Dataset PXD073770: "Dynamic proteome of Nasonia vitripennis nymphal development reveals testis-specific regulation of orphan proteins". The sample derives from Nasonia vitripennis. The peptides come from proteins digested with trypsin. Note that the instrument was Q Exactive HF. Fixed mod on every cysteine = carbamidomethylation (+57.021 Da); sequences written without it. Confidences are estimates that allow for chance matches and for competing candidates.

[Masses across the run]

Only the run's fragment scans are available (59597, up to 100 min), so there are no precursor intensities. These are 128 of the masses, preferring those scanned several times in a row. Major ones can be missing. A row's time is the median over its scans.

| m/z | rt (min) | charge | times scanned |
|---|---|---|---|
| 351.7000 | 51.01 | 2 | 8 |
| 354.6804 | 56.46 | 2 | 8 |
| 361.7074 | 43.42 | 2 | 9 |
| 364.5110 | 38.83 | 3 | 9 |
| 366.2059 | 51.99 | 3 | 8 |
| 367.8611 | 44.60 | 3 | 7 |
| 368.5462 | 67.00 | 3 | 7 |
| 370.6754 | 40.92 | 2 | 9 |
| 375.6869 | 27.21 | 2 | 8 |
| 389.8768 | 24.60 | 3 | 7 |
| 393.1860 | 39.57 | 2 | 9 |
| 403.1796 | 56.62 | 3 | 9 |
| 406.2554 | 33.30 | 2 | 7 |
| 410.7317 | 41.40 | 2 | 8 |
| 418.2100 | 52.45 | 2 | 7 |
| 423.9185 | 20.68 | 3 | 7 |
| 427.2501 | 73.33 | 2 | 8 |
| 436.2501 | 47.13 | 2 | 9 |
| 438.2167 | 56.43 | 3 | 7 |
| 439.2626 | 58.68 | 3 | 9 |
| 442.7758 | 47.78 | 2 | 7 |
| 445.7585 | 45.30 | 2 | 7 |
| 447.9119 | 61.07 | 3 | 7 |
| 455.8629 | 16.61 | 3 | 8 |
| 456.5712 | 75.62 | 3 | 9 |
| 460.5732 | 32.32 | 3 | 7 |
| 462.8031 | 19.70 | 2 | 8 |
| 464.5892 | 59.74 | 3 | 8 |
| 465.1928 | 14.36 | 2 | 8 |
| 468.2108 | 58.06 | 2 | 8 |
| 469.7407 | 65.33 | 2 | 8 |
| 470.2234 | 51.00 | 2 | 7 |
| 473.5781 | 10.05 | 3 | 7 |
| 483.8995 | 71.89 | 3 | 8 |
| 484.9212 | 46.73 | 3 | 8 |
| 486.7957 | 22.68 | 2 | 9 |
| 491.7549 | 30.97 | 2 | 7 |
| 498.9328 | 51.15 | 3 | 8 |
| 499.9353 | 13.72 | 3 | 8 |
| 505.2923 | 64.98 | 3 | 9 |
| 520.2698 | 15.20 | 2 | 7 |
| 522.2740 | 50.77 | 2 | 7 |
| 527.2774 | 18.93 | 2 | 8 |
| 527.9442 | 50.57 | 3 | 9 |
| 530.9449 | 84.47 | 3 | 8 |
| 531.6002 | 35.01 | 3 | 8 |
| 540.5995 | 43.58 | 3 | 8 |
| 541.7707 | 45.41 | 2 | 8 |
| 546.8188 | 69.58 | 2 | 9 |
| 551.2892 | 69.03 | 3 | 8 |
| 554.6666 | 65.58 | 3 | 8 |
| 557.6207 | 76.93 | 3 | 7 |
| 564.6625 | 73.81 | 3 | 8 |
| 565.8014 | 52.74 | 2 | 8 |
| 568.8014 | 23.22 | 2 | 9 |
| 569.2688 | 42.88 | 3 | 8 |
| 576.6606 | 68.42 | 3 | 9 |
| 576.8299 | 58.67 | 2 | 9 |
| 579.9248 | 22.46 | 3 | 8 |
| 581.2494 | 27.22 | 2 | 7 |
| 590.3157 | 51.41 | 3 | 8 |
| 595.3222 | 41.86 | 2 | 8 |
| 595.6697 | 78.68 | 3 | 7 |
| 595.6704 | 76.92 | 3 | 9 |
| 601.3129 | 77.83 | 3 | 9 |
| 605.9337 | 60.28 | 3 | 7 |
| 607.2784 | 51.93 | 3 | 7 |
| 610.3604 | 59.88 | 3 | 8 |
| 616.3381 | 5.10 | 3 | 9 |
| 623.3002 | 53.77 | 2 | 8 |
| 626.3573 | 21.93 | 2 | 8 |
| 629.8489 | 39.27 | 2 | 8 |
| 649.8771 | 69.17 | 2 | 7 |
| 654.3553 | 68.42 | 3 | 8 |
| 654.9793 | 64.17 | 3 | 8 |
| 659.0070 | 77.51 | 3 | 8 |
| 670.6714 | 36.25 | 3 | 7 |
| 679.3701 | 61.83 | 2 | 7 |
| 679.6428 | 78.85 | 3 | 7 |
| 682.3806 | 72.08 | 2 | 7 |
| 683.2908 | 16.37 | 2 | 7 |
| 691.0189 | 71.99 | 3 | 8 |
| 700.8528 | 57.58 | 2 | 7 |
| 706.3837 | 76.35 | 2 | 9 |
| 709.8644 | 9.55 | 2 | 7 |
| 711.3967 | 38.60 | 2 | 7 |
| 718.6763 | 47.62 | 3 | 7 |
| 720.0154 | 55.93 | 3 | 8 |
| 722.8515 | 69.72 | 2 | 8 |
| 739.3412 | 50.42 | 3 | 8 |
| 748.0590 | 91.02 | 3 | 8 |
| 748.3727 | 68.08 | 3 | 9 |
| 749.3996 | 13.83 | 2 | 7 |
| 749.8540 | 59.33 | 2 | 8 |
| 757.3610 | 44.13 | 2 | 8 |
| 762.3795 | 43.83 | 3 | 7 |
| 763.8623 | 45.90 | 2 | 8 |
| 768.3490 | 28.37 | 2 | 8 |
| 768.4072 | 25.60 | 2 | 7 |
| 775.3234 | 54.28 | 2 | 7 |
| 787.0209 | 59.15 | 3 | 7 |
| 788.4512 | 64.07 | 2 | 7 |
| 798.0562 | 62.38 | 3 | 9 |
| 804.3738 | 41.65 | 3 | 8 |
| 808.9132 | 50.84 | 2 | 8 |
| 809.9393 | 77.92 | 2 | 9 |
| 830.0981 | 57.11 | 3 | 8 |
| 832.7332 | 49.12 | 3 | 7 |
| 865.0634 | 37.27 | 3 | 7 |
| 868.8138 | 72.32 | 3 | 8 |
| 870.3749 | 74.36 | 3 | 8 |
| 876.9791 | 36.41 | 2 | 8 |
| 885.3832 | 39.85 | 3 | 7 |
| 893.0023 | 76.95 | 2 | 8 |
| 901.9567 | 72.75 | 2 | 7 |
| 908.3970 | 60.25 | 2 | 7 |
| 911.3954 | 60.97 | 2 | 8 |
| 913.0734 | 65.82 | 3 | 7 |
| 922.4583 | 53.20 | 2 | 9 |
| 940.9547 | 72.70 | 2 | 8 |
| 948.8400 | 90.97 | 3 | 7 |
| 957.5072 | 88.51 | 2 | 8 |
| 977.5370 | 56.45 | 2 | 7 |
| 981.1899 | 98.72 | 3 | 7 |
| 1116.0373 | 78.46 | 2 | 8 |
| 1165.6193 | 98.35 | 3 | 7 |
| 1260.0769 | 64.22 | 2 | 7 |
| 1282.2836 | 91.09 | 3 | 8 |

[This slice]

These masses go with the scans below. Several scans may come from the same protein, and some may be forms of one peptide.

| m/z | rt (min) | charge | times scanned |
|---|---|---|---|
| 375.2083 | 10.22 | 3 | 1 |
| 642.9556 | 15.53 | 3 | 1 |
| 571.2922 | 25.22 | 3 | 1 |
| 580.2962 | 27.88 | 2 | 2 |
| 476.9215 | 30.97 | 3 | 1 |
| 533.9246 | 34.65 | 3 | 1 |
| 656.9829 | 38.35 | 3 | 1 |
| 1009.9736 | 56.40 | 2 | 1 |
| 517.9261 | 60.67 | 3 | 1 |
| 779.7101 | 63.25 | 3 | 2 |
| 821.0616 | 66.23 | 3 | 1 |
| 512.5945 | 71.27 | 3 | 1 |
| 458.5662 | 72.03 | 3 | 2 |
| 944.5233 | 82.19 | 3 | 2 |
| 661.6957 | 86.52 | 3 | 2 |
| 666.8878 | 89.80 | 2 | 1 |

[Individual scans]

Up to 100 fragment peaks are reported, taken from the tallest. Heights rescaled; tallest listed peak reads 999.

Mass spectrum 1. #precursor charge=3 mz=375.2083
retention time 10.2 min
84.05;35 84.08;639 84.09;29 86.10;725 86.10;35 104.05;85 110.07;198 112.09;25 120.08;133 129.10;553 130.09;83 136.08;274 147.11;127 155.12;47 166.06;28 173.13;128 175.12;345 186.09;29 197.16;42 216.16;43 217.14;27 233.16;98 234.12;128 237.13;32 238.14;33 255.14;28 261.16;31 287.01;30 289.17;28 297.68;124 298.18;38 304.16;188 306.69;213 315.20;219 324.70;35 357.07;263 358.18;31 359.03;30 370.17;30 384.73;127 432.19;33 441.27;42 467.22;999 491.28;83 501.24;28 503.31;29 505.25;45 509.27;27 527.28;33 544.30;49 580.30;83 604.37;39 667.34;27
Fragment matches:
175.12 y(1)+ +R
304.16 y(2)+ +E
467.22 y(3)+ +Y
234.12 y(3)++
580.30 y(4)+ +I
667.34 y(5)+ +S
129.10 b(2)++ +KK
544.30 b(5)+ +AES
527.28 b(5)-NH3+
84.05 E-H2O immonium
84.08 K-NH3 immonium
86.10 L/I immonium
112.09 R-NH3 immonium
136.08 Y immonium
Likeliest peptide: KKAESIYER (secure, 99%)

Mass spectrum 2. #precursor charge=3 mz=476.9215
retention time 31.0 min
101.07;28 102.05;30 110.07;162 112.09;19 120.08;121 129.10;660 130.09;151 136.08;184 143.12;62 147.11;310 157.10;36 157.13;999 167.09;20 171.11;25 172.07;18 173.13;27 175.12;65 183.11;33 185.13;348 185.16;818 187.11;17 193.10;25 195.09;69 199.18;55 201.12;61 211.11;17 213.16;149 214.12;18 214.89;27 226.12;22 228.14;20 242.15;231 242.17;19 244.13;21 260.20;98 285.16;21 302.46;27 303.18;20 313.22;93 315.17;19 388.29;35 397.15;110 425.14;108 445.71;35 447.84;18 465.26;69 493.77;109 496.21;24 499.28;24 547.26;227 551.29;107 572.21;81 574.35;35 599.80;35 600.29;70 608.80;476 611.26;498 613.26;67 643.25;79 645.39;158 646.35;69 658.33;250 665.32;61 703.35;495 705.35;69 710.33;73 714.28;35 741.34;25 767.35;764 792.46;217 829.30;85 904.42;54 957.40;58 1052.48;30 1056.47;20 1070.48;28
Fragment matches:
147.11 y(1)+ +K
260.20 y(2)+ +I
388.29 y(3)+ +K
574.35 y(5)+ +AD
645.39 y(6)+ +A
792.46 y(7)+ +F
465.26 y(8)++ +H
493.77 y(9)++ +G
551.29 y(10)++ +D
608.80 y(11)++ +D
658.33 y(12)++ +V
213.16 b(2)+ +LV
129.10 y(1)-H2O+
130.09 y(1)-NH3+
599.80 y(11)-H2O++
600.29 y(11)-NH3++
185.16 a(2)+
315.17 int. ADK
425.14 int. DDGH
110.07 H immonium
120.08 F immonium
Likeliest peptide: LVDDGHFAADKIK (secure, 99%)
Likely co-fragmented peptide: AIGVGMM[Oxidation]TR, charge 2, m/z 476.24; its peaks: y(1)+ 175.12, b(2)+ 185.13, b(3)+ 242.15, y(5)+ 611.26, y(6)+ 710.33, y(7)+ 767.35

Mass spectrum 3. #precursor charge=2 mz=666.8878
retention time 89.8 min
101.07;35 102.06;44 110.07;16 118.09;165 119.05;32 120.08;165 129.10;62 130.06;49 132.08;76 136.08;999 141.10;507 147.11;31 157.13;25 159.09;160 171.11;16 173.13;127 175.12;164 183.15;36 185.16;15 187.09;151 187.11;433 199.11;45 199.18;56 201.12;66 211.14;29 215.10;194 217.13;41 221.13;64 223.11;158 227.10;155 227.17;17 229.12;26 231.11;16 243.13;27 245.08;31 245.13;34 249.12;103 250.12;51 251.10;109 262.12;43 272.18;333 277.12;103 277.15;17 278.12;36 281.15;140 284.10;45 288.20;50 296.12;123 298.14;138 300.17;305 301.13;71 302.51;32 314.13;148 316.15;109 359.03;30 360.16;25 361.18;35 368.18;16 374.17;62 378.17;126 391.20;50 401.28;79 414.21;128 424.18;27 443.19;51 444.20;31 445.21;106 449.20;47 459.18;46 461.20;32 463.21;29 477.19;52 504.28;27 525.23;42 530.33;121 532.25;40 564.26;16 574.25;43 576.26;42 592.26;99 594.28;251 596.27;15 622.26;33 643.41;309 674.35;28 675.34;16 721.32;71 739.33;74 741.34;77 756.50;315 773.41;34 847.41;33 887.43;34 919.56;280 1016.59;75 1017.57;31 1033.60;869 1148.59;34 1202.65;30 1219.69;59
Fragment matches:
175.12 y(1)+ +R
288.20 y(2)+ +L
401.28 y(3)+ +L
530.33 y(4)+ +E
643.41 y(5)+ +L
756.50 y(6)+ +L
919.56 y(7)+ +Y
1033.60 y(8)+ +N
1219.69 y(9)+ +W
300.17 b(2)+ +LW
414.21 b(3)+ +N
1202.65 y(9)-NH3+
272.18 a(2)+
199.18 int. LL-CO
227.17 int. LL
243.13 int. LE
250.12 int. NY-CO
277.15 int. YL
278.12 int. NY
301.13 int. WN
391.20 int. NYL
504.28 int. NYLL
102.06 E immonium
136.08 Y immonium
159.09 W immonium
Likeliest peptide: LWNYLLELLR (secure, 99%)
Likely co-fragmented peptide: DVTFEFPESYV, charge 2, m/z 666.80; its peaks: y(1)+ 118.09, b(2)+ 215.10, y(2)+ 281.15, b(3)+ 316.15, y(3)+ 368.18, b(4)+ 463.21, b(5)+ 592.26, y(5)+ 594.28, b(6)+ 739.33

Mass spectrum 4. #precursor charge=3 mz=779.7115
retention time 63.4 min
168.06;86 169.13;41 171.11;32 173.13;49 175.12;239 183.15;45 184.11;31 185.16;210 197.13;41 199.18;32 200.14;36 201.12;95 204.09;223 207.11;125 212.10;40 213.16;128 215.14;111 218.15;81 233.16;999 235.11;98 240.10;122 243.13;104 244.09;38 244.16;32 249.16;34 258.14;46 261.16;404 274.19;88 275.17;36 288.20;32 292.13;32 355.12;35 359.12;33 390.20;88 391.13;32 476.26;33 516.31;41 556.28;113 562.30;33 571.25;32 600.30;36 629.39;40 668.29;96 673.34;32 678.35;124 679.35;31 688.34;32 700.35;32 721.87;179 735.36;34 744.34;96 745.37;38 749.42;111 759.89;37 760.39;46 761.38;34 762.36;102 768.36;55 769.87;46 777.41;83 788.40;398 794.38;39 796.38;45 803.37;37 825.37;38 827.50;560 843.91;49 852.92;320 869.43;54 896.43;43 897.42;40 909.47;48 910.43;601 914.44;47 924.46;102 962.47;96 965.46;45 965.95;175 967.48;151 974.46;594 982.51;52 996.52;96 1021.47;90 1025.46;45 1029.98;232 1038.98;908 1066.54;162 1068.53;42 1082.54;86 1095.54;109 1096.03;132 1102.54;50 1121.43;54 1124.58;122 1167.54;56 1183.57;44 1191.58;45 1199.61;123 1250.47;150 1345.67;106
Fragment matches:
175.12 y(1)+ +R
516.31 y(4)+ +IVE
629.39 y(5)+ +I
827.50 y(7)+ +PT
1102.54 y(9)+ +CD
1199.61 y(10)+ +P
600.30 y(10)++
678.35 y(11)++ +R
759.89 y(12)++ +Y
788.40 y(13)++ +G
852.92 y(14)++ +E
910.43 y(15)++ +D
974.46 y(16)++ +Q
1038.98 y(17)++ +E
1095.54 y(18)++ +L
261.16 b(2)+ +FL
390.20 b(3)+ +E
843.91 y(14)-H2O++
965.46 y(16)-H2O++
965.95 y(16)-NH3++
1029.98 y(17)-H2O++
233.16 a(2)+
185.16 int. IV-CO
197.13 int. TI-H2O
213.16 int. IV
215.14 int. TI
243.13 int. LE
244.09 int. QD
760.39 y(12)++ 13C
Likeliest peptide: FLEQDEGYRPCDPTIIVER (secure, 99%)

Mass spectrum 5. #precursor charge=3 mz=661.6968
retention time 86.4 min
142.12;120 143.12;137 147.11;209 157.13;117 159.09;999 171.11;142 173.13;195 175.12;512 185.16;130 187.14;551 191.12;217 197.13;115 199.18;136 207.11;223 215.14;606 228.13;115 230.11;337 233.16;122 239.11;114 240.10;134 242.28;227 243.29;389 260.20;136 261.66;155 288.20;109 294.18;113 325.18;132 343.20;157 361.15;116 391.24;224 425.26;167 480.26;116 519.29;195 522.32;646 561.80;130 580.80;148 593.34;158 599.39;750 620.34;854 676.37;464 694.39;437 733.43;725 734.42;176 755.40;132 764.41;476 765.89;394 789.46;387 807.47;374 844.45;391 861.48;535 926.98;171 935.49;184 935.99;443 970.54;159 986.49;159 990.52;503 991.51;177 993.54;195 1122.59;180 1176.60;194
Fragment matches:
147.11 y(1)+ +K
260.20 y(2)+ +L
391.24 y(3)+ +M
519.29 y(4)+ +Q
620.34 y(5)+ +T
733.43 y(6)+ +L
861.48 y(7)+ +Q
990.52 y(8)+ +E
1176.60 y(9)+ +W
764.41 y(12)++ +HTI
935.49 y(15)++ +TQI
215.14 b(2)+ +IT
343.20 b(3)+ +Q
593.34 b(5)+ +IH
694.39 b(6)+ +T
807.47 b(7)+ +I
993.54 b(8)+ +W
1122.59 b(9)+ +E
561.80 b(9)++
844.45 y(7)-NH3+
755.40 y(12)-H2O++
926.98 y(15)-NH3++
197.13 b(2)-H2O+
325.18 b(3)-H2O+
676.37 b(6)-H2O+
789.46 b(7)-H2O+
187.14 a(2)+
230.11 int. TQ
239.11 int. HT
159.09 W immonium
Likeliest peptide: ITQIHTIWEQLTQMLK (secure, 99%)

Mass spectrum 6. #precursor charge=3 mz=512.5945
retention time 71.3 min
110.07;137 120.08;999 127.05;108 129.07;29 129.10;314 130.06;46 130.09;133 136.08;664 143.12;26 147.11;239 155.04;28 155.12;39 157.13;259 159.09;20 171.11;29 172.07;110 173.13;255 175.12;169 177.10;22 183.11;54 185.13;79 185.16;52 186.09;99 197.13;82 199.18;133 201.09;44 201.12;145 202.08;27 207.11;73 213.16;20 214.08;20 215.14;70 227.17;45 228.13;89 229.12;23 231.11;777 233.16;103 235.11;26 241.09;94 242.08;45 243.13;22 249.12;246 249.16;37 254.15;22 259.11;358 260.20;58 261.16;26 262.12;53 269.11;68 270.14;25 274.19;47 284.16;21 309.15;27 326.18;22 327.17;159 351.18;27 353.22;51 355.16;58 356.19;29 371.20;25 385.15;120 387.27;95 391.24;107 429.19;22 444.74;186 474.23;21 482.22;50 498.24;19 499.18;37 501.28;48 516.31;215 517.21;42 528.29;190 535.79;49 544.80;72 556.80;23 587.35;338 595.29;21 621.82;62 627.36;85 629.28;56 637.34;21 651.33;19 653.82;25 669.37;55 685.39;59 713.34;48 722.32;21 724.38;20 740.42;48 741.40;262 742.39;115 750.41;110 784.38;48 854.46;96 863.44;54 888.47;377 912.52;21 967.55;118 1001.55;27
Fragment matches:
147.11 y(1)+ +K
260.20 y(2)+ +L
391.24 y(3)+ +M
528.29 y(4)+ +H
627.36 y(5)+ +V
741.40 y(6)+ +N
371.20 y(6)++
888.47 y(7)+ +F
444.74 y(7)++
1001.55 y(8)+ +L
501.28 y(8)++
544.80 y(9)++ +S
129.10 y(1)-H2O+
130.09 y(1)-NH3+
724.38 y(6)-NH3+
535.79 y(9)-H2O++
621.82 y(11)-NH3++
259.11 b(2)-H2O+
517.21 b(5)-H2O+
249.12 a(2)+
351.18 int. NVH
482.22 int. NVHM
110.07 H immonium
120.08 F immonium
Likeliest peptide: EFGNSLFNVHMLK (secure, 99%)

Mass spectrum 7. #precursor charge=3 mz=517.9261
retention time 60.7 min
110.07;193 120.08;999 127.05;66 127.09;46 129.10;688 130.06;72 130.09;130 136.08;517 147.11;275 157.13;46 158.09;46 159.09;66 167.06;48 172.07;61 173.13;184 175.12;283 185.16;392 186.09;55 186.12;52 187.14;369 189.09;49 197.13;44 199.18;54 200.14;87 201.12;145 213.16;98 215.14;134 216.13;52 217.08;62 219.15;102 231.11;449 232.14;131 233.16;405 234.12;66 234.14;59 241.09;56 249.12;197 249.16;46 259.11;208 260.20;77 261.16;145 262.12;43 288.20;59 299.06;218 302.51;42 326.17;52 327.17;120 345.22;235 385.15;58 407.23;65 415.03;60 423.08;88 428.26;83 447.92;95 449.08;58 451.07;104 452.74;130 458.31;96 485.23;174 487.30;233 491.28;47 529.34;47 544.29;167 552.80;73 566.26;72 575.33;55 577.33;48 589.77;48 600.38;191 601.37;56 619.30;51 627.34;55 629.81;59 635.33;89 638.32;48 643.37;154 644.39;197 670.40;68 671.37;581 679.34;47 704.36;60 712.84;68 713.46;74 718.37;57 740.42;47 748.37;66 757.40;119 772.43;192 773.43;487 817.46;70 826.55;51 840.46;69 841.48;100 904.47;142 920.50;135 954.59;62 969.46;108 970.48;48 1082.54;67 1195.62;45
Against scan 6, this peptide measures about 15.99 Da heavier. The peaks in common include that scan's y(1)+ and y(2)+. Shifted by that mass, divided by the ion's charge: scan 6's y(3)+ to 407.23, y(4)+ to 544.29, y(6)+ to 757.40, y(7)+ to 904.47, y(7)++ to 452.74.
Fragment matches:
147.11 y(1)+ +K
260.20 y(2)+ +L
407.23 y(3)+ +M[Oxidation]
544.29 y(4)+ +H
757.40 y(6)+ +NV
904.47 y(7)+ +F
452.74 y(7)++
552.80 y(9)++ +SL
638.32 y(11)++ +GN
129.10 y(1)-H2O+
130.09 y(1)-NH3+
629.81 y(11)-NH3++
259.11 b(2)-H2O+
249.12 a(2)+
110.07 H immonium
120.08 F immonium
Likeliest peptide: EFGNSLFNVHM[Oxidation]LK (secure, 99%)
Likely co-fragmented peptide: TIAGKEQLIIGAIAR, charge 3, m/z 518.65; its peaks: y(1)+ 175.12, b(2)+ 215.14, y(5)+ 487.30, y(6)+ 600.38, y(7)+ 713.46, y(8)+ 826.55, b(8)+ 841.48

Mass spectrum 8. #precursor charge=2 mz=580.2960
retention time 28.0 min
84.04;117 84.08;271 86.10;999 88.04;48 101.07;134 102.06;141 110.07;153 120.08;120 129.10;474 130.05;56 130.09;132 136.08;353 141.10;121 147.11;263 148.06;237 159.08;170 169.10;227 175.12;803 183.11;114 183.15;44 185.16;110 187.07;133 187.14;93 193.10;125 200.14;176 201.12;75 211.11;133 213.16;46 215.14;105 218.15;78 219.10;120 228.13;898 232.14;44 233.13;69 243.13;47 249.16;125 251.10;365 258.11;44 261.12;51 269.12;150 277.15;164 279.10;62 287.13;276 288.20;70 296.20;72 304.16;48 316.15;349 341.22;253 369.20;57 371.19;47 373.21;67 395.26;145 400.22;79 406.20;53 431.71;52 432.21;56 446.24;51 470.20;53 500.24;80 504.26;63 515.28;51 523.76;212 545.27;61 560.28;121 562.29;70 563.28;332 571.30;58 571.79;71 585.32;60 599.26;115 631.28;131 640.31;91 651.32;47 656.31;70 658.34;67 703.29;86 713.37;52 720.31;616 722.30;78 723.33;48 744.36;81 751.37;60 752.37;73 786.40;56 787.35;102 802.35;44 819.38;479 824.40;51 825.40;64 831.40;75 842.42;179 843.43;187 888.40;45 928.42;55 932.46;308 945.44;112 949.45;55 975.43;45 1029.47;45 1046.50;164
Fragment matches:
147.11 y(1)+ +K
446.24 y(4)+ +NGQ
560.28 y(5)+ +N
720.31 y(6)+ +C
819.38 y(7)+ +V
932.46 y(8)+ +L
1046.50 y(9)+ +N
523.76 y(9)++
228.13 b(2)+ +IN
341.22 b(3)+ +L
129.10 y(1)-H2O+
130.09 y(1)-NH3+
703.29 y(6)-NH3+
802.35 y(7)-NH3+
1029.47 y(9)-NH3+
211.11 b(2)-NH3+
200.14 a(2)+
84.04 Q-NH3 immonium
84.08 K-NH3 immonium
86.10 L/I immonium
101.07 Q immonium
Likeliest peptide: INLVCNNGQK (secure, 99%)

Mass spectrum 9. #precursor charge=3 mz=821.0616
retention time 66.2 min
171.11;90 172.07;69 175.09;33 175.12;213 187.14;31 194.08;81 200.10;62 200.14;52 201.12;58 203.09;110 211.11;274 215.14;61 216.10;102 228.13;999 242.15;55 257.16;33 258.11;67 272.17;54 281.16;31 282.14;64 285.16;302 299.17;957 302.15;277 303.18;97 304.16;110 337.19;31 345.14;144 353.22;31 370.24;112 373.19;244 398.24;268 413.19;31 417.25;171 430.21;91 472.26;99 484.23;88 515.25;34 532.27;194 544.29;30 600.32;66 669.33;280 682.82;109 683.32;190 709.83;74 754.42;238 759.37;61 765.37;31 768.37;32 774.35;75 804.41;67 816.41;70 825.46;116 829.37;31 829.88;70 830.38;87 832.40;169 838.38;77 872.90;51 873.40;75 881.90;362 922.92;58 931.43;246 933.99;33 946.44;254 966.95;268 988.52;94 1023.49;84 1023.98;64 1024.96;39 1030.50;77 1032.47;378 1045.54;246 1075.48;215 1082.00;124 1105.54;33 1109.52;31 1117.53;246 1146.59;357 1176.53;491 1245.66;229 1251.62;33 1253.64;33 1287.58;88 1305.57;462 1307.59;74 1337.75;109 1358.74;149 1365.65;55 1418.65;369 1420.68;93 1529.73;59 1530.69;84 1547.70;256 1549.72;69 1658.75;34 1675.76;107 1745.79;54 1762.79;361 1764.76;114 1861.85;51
Fragment matches:
175.12 y(1)+ +R
304.16 y(2)+ +E
417.25 y(3)+ +I
532.27 y(4)+ +D
669.33 y(5)+ +H
832.40 y(6)+ +Y
946.44 y(7)+ +N
1075.48 y(8)+ +E
1176.53 y(9)+ +T
1305.57 y(10)+ +E
1418.65 y(11)+ +L
709.83 y(11)++
1547.70 y(12)+ +E
774.35 y(12)++
1675.76 y(13)+ +Q
838.38 y(13)++
1762.79 y(14)+ +S
881.90 y(14)++
1861.85 y(15)+ +V
931.43 y(15)++
966.95 y(16)++ +A
1032.47 y(17)++ +M
1082.00 y(18)++ +V
1117.53 y(19)++ +A
228.13 b(2)+ +VQ
299.17 b(3)+ +A
398.24 b(4)+ +V
600.32 b(6)+ +MA
515.25 y(4)-NH3+
829.37 y(13)-H2O++
922.92 y(15)-NH3++
211.11 b(2)-NH3+
281.16 b(3)-H2O+
282.14 b(3)-NH3+
200.14 a(2)+
370.24 a(4)+
171.11 int. AV
175.09 int. MA-CO
200.10 int. QA
203.09 int. MA
216.10 int. SQ
258.11 int. QE
302.15 int. AVM
345.14 int. SQE
373.19 int. AVMA
430.21 int. QAVM
Likeliest peptide: VQAVMAVSQELETENYHDIER (secure, 99%)

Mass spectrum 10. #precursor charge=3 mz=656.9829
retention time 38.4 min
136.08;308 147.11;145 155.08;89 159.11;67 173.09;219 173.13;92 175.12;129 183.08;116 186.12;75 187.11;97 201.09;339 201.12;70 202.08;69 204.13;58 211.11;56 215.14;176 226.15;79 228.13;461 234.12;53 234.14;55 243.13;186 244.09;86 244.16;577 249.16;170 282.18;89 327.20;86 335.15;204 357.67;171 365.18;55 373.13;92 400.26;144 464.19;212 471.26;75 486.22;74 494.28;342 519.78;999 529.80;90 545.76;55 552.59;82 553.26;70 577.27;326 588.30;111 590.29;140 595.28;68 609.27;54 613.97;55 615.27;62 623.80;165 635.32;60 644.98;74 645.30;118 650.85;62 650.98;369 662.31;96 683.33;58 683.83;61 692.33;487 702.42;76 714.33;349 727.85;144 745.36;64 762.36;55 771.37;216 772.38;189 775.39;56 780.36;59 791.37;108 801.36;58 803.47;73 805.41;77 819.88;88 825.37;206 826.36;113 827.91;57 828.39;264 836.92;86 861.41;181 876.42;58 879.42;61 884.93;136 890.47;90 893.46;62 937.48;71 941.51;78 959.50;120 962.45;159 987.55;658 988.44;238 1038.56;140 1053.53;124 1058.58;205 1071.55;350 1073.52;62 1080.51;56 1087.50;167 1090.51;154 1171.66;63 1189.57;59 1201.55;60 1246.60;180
Fragment matches:
175.12 y(1)+ +R
335.15 y(2)+ +C
464.19 y(3)+ +E
577.27 y(4)+ +I
714.33 y(5)+ +H
357.67 y(5)++
861.41 y(6)+ +F
962.45 y(7)+ +T
1090.51 y(8)+ +Q
545.76 y(8)++
1189.57 y(9)+ +V
595.28 y(9)++
1246.60 y(10)+ +G
623.80 y(10)++
692.33 y(11)++ +H
727.85 y(12)++ +A
771.37 y(13)++ +S
828.39 y(14)++ +N
552.59 y(14)+++
884.93 y(15)++ +L
590.29 y(15)+++
613.97 y(16)+++ +A
201.09 b(2)+ +EA
780.36 b(8)+
683.33 y(11)-H2O++
683.83 y(11)-NH3++
819.88 y(14)-NH3++
876.42 y(15)-NH3++
183.08 b(2)-H2O+
762.36 b(8)-H2O+
173.09 a(2)+
650.98 prec-H2O+++
Likeliest peptide: EALNSAHGVQTFHIECR (secure, 99%)

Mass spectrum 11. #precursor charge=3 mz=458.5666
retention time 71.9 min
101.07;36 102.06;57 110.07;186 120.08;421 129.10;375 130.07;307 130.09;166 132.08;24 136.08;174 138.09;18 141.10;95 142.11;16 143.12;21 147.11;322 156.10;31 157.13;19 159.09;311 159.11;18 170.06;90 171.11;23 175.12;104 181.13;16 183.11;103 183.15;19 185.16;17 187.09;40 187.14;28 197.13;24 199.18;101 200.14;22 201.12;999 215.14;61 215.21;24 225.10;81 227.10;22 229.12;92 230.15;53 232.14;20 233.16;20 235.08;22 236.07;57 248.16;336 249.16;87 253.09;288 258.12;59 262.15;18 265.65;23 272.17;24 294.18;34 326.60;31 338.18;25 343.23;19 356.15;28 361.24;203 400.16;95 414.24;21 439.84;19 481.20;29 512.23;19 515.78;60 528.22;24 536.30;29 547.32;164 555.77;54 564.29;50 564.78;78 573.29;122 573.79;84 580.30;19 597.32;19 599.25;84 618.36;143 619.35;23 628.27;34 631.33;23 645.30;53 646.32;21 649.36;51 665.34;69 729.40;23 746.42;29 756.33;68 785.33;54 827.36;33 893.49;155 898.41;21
Fragment matches:
147.11 y(1)+ +K
248.16 y(2)+ +T
361.24 y(3)+ +L
181.13 y(3)++
547.32 y(4)+ +W
618.36 y(5)+ +A
746.42 y(6)+ +Q
893.49 y(7)+ +F
515.78 y(8)++ +H
573.29 y(9)++ +D
229.12 b(2)+ +DL
481.20 b(4)+ +DH
628.27 b(5)+ +F
756.33 b(6)+ +Q
827.36 b(7)+ +A
129.10 y(1)-H2O+
130.09 y(1)-NH3+
230.15 y(2)-H2O+
343.23 y(3)-H2O+
265.65 y(4)-NH3++
729.40 y(6)-NH3+
564.29 y(9)-H2O++
201.12 a(2)+
187.14 int. LT-CO
197.13 int. LT-H2O
215.14 int. LT
225.10 int. DH-CO
253.09 int. DH
258.12 int. AW
400.16 int. DHF
528.22 int. DHFQ
101.07 Q immonium
110.07 H immonium
120.08 F immonium
159.09 W immonium
Likeliest peptide: DLDHFQAWLTK (secure, 99%)

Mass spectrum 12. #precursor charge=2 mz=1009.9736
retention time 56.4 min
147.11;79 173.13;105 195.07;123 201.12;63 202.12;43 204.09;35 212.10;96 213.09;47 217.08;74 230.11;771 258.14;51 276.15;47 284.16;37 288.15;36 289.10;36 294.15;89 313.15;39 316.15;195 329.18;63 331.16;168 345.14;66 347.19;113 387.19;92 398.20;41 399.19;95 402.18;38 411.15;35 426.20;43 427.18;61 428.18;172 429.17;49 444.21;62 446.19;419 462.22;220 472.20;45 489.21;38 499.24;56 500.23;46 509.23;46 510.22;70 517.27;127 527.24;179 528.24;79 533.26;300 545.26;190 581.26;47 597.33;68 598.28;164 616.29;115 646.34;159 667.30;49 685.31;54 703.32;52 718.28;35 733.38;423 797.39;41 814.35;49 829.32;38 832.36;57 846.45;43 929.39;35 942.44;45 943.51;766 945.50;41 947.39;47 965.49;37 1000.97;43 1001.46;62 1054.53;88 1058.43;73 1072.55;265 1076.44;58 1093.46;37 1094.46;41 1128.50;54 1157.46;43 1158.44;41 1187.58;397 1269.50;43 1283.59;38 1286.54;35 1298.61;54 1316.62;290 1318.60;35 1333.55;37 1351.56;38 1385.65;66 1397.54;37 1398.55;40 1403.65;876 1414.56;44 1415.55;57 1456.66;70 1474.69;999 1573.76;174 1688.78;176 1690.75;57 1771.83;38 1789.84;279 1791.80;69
Fragment matches:
147.11 y(1)+ +K
276.15 y(2)+ +E
347.19 y(3)+ +A
462.22 y(4)+ +D
533.26 y(5)+ +A
646.34 y(6)+ +L
733.38 y(7)+ +S
846.45 y(8)+ +I
943.51 y(9)+ +P
1072.55 y(10)+ +E
1187.58 y(11)+ +D
1316.62 y(12)+ +E
1403.65 y(13)+ +S
1474.69 y(14)+ +A
1573.76 y(15)+ +V
1688.78 y(16)+ +D
1789.84 y(17)+ +T
230.11 b(2)+ +TQ
331.16 b(3)+ +T
446.19 b(4)+ +D
545.26 b(5)+ +V
616.29 b(6)+ +A
703.32 b(7)+ +S
832.36 b(8)+ +E
947.39 b(9)+ +D
1076.44 b(10)+ +E
258.14 y(2)-H2O+
329.18 y(3)-H2O+
444.21 y(4)-H2O+
1298.61 y(12)-H2O+
1385.65 y(13)-H2O+
1771.83 y(17)-H2O+
212.10 b(2)-H2O+
213.09 b(2)-NH3+
313.15 b(3)-H2O+
428.18 b(4)-H2O+
429.17 b(4)-NH3+
527.24 b(5)-H2O+
598.28 b(6)-H2O+
685.31 b(7)-H2O+
814.35 b(8)-H2O+
929.39 b(9)-H2O+
1058.43 b(10)-H2O+
202.12 a(2)+
1000.97 prec-H2O++
1001.46 prec-NH3++
173.13 int. IS-CO
201.12 int. IS
217.08 int. TD
316.15 int. TDV
345.14 int. QTD
387.19 int. TDVA
597.33 int. PISLAD
Likeliest peptide: TQTDVASEDEPISLADAEK (secure, 99%)

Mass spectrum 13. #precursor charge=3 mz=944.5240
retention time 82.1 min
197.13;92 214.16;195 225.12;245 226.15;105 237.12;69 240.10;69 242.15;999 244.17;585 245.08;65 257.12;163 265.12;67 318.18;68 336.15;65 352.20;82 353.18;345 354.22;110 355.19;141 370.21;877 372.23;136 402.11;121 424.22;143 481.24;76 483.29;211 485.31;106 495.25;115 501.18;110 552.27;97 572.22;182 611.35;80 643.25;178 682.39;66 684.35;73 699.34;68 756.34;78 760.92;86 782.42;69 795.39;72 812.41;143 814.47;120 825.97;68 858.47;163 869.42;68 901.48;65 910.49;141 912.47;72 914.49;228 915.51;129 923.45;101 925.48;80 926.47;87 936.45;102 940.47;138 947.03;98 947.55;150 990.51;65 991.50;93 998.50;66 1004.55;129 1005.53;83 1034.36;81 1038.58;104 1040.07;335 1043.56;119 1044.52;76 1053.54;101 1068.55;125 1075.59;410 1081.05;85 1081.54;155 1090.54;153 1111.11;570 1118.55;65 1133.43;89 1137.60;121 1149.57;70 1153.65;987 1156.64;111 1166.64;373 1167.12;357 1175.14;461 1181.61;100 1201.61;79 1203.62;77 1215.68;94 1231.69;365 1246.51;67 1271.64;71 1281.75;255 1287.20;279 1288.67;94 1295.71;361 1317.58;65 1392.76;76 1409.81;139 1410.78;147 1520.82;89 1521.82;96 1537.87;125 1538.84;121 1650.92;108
Fragment matches:
244.17 y(2)+ +PK
372.23 y(3)+ +Q
485.31 y(4)+ +I
814.47 y(7)+ +SEI
1153.65 y(10)+ +PEL
1281.75 y(11)+ +K
1409.81 y(12)+ +Q
1537.87 y(13)+ +Q
1650.92 y(14)+ +L
825.97 y(14)++
947.03 y(16)++ +EL
1004.55 y(17)++ +D
1040.07 y(18)++ +A
1075.59 y(19)++ +A
1111.11 y(20)++ +A
1175.14 y(21)++ +Q
1231.69 y(22)++ +L
1295.71 y(23)++ +Q
242.15 b(2)+ +LQ
370.21 b(3)+ +Q
483.29 b(4)+ +L
611.35 b(5)+ +Q
682.39 b(6)+ +A
1068.55 b(10)+
1181.61 b(11)+ +L
226.15 y(2)-H2O+
355.19 y(3)-NH3+
1038.58 y(9)-H2O+
1392.76 y(12)-NH3+
1520.82 y(13)-NH3+
760.92 y(13)-NH3++
1166.64 y(21)-NH3++
1287.20 y(23)-NH3++
225.12 b(2)-NH3+
352.20 b(3)-H2O+
353.18 b(3)-NH3+
214.16 a(2)+
245.08 int. DE
257.12 int. QQ
1521.82 y(13)-NH3+ 13C
Likeliest peptide: LQQLQAAADELLQQKPELSEIIQPK (secure, 99%)

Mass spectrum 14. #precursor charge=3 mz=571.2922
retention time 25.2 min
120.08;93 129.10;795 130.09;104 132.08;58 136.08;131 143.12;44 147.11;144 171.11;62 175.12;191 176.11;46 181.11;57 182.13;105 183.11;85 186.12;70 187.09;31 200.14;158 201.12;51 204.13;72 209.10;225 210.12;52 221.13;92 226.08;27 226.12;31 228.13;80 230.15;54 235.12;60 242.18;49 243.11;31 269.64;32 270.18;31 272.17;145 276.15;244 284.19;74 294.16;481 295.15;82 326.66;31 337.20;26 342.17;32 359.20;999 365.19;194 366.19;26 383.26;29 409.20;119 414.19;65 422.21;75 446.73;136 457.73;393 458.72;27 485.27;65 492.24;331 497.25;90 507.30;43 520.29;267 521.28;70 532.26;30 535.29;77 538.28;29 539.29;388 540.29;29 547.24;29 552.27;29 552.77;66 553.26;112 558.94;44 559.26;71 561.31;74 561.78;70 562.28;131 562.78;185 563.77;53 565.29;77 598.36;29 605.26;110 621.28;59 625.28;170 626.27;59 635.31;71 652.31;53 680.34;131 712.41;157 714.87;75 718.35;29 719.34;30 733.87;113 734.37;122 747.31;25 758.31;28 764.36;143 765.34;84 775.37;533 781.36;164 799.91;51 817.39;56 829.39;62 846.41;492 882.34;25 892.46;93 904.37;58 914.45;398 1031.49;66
Fragment matches: nothing assigned
Likeliest peptide: no peptide assigned

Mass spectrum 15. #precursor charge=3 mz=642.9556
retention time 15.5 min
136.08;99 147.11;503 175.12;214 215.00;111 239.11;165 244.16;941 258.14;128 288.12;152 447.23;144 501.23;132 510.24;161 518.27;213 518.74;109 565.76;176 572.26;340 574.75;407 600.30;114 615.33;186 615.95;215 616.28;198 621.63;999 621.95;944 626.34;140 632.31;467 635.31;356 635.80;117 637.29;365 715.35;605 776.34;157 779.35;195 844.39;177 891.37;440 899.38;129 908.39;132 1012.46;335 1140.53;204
Fragment matches:
175.12 y(1)+ +R
447.23 y(4)+ +NAS
518.27 y(5)+ +A
632.31 y(6)+ +N
779.35 y(7)+ +M[Oxidation]
908.39 y(8)+ +E
518.74 y(9)++ +K
572.26 b(4)+
776.34 b(6)+ +GF
891.37 b(7)+ +D
510.24 b(8)++ +K
574.75 b(9)++ +E
715.35 y(7)-CH4SO+
844.39 y(8)-CH4SO+
501.23 b(8)-H2O++
565.76 b(9)-H2O++
621.63 prec-CH4SO+++
136.08 Y immonium
Likeliest peptide: HRYDGFDKEM[Oxidation]NANASR (secure, 99%)

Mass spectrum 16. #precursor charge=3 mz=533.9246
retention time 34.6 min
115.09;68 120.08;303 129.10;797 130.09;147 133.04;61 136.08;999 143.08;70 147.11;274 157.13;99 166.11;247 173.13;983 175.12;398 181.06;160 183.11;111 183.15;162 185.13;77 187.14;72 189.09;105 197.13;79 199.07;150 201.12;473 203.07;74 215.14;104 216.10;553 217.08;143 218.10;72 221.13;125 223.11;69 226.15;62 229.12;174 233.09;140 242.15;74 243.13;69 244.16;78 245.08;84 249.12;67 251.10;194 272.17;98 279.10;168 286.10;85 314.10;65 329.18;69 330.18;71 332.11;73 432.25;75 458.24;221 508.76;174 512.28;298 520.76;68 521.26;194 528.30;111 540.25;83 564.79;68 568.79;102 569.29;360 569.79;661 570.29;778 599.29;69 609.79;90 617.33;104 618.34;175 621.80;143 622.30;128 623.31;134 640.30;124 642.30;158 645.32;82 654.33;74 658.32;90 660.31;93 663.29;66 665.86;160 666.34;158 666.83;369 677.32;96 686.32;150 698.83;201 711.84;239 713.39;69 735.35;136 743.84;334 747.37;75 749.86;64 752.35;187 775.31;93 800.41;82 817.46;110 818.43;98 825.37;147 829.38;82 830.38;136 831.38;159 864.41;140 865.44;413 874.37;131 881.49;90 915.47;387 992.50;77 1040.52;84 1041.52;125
Fragment matches:
147.11 y(1)+ +K
864.41 y(7)+
992.50 y(8)+ +K
621.80 y(10)++ +SY
686.32 y(11)++ +E
743.84 y(12)++ +D
229.12 b(2)+ +ID
129.10 y(1)-H2O+
130.09 y(1)-NH3+
800.41 y(7)-CH4SO+
654.33 y(11)-CH4SO++
677.32 y(11)-H2O++
711.84 y(12)-CH4SO++
201.12 a(2)+
136.08 Y immonium
Likeliest peptide: IDESYKELQEM[Oxidation]AK (secure, 99%)

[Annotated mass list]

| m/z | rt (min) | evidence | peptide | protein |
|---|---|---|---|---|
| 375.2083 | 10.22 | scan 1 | KKAESIYER | Spectrin beta chain (A0A7M7QK87) |
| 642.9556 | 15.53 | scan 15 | HRYDGFDKEM[Oxidation]NANASR | Spectrin beta chain (A0A7M7QK87) |
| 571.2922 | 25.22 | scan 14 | unlabelled | - |
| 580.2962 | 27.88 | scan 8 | INLVCNNGQK | Spectrin beta chain (A0A7M7QK87) |
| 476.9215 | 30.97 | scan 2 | LVDDGHFAADKIK | Spectrin beta chain (A0A7M7QK87) |
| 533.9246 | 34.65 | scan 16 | IDESYKELQEM[Oxidation]AK | Spectrin beta chain (A0A7M7QK87) |
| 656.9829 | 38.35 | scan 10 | EALNSAHGVQTFHIECR | Spectrin beta chain (A0A7M7QK87) |
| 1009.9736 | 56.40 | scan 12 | TQTDVASEDEPISLADAEK | Spectrin beta chain (A0A7M7QK87) |
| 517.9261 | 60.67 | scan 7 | EFGNSLFNVHM[Oxidation]LK | Spectrin beta chain (A0A7M7QK87) |
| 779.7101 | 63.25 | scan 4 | FLEQDEGYRPCDPTIIVER | Spectrin beta chain (A0A7M7QK87) |
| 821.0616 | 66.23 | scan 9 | VQAVMAVSQELETENYHDIER | Spectrin beta chain (A0A7M7QK87) |
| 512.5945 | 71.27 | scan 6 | EFGNSLFNVHMLK | Spectrin beta chain (A0A7M7QK87) |
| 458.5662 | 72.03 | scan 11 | DLDHFQAWLTK | Spectrin beta chain (A0A7M7QK87) |
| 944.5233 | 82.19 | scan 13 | LQQLQAAADELLQQKPELSEIIQPK | Spectrin beta chain (A0A7M7QK87) |
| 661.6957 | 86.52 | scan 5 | ITQIHTIWEQLTQMLK | Spectrin beta chain (A0A7M7QK87) |
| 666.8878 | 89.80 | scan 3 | LWNYLLELLR | Spectrin beta chain (A0A7M7QK87) |

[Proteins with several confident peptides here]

- Scans 1, 2, 3, 4, 5, 6, 7, 8, 9, 10, 11, 12, 13, 15 and 16: 14 peptides of Spectrin beta chain (A0A7M7QK87). These scans cover residues 474-494, 505-514, 590-608, 823-835, 885-900, 945-961, 1033-1048, 1066-1095, 1233-1254, 1328-1352, 1512-1524 and 1541-1550 of its 2313 residues.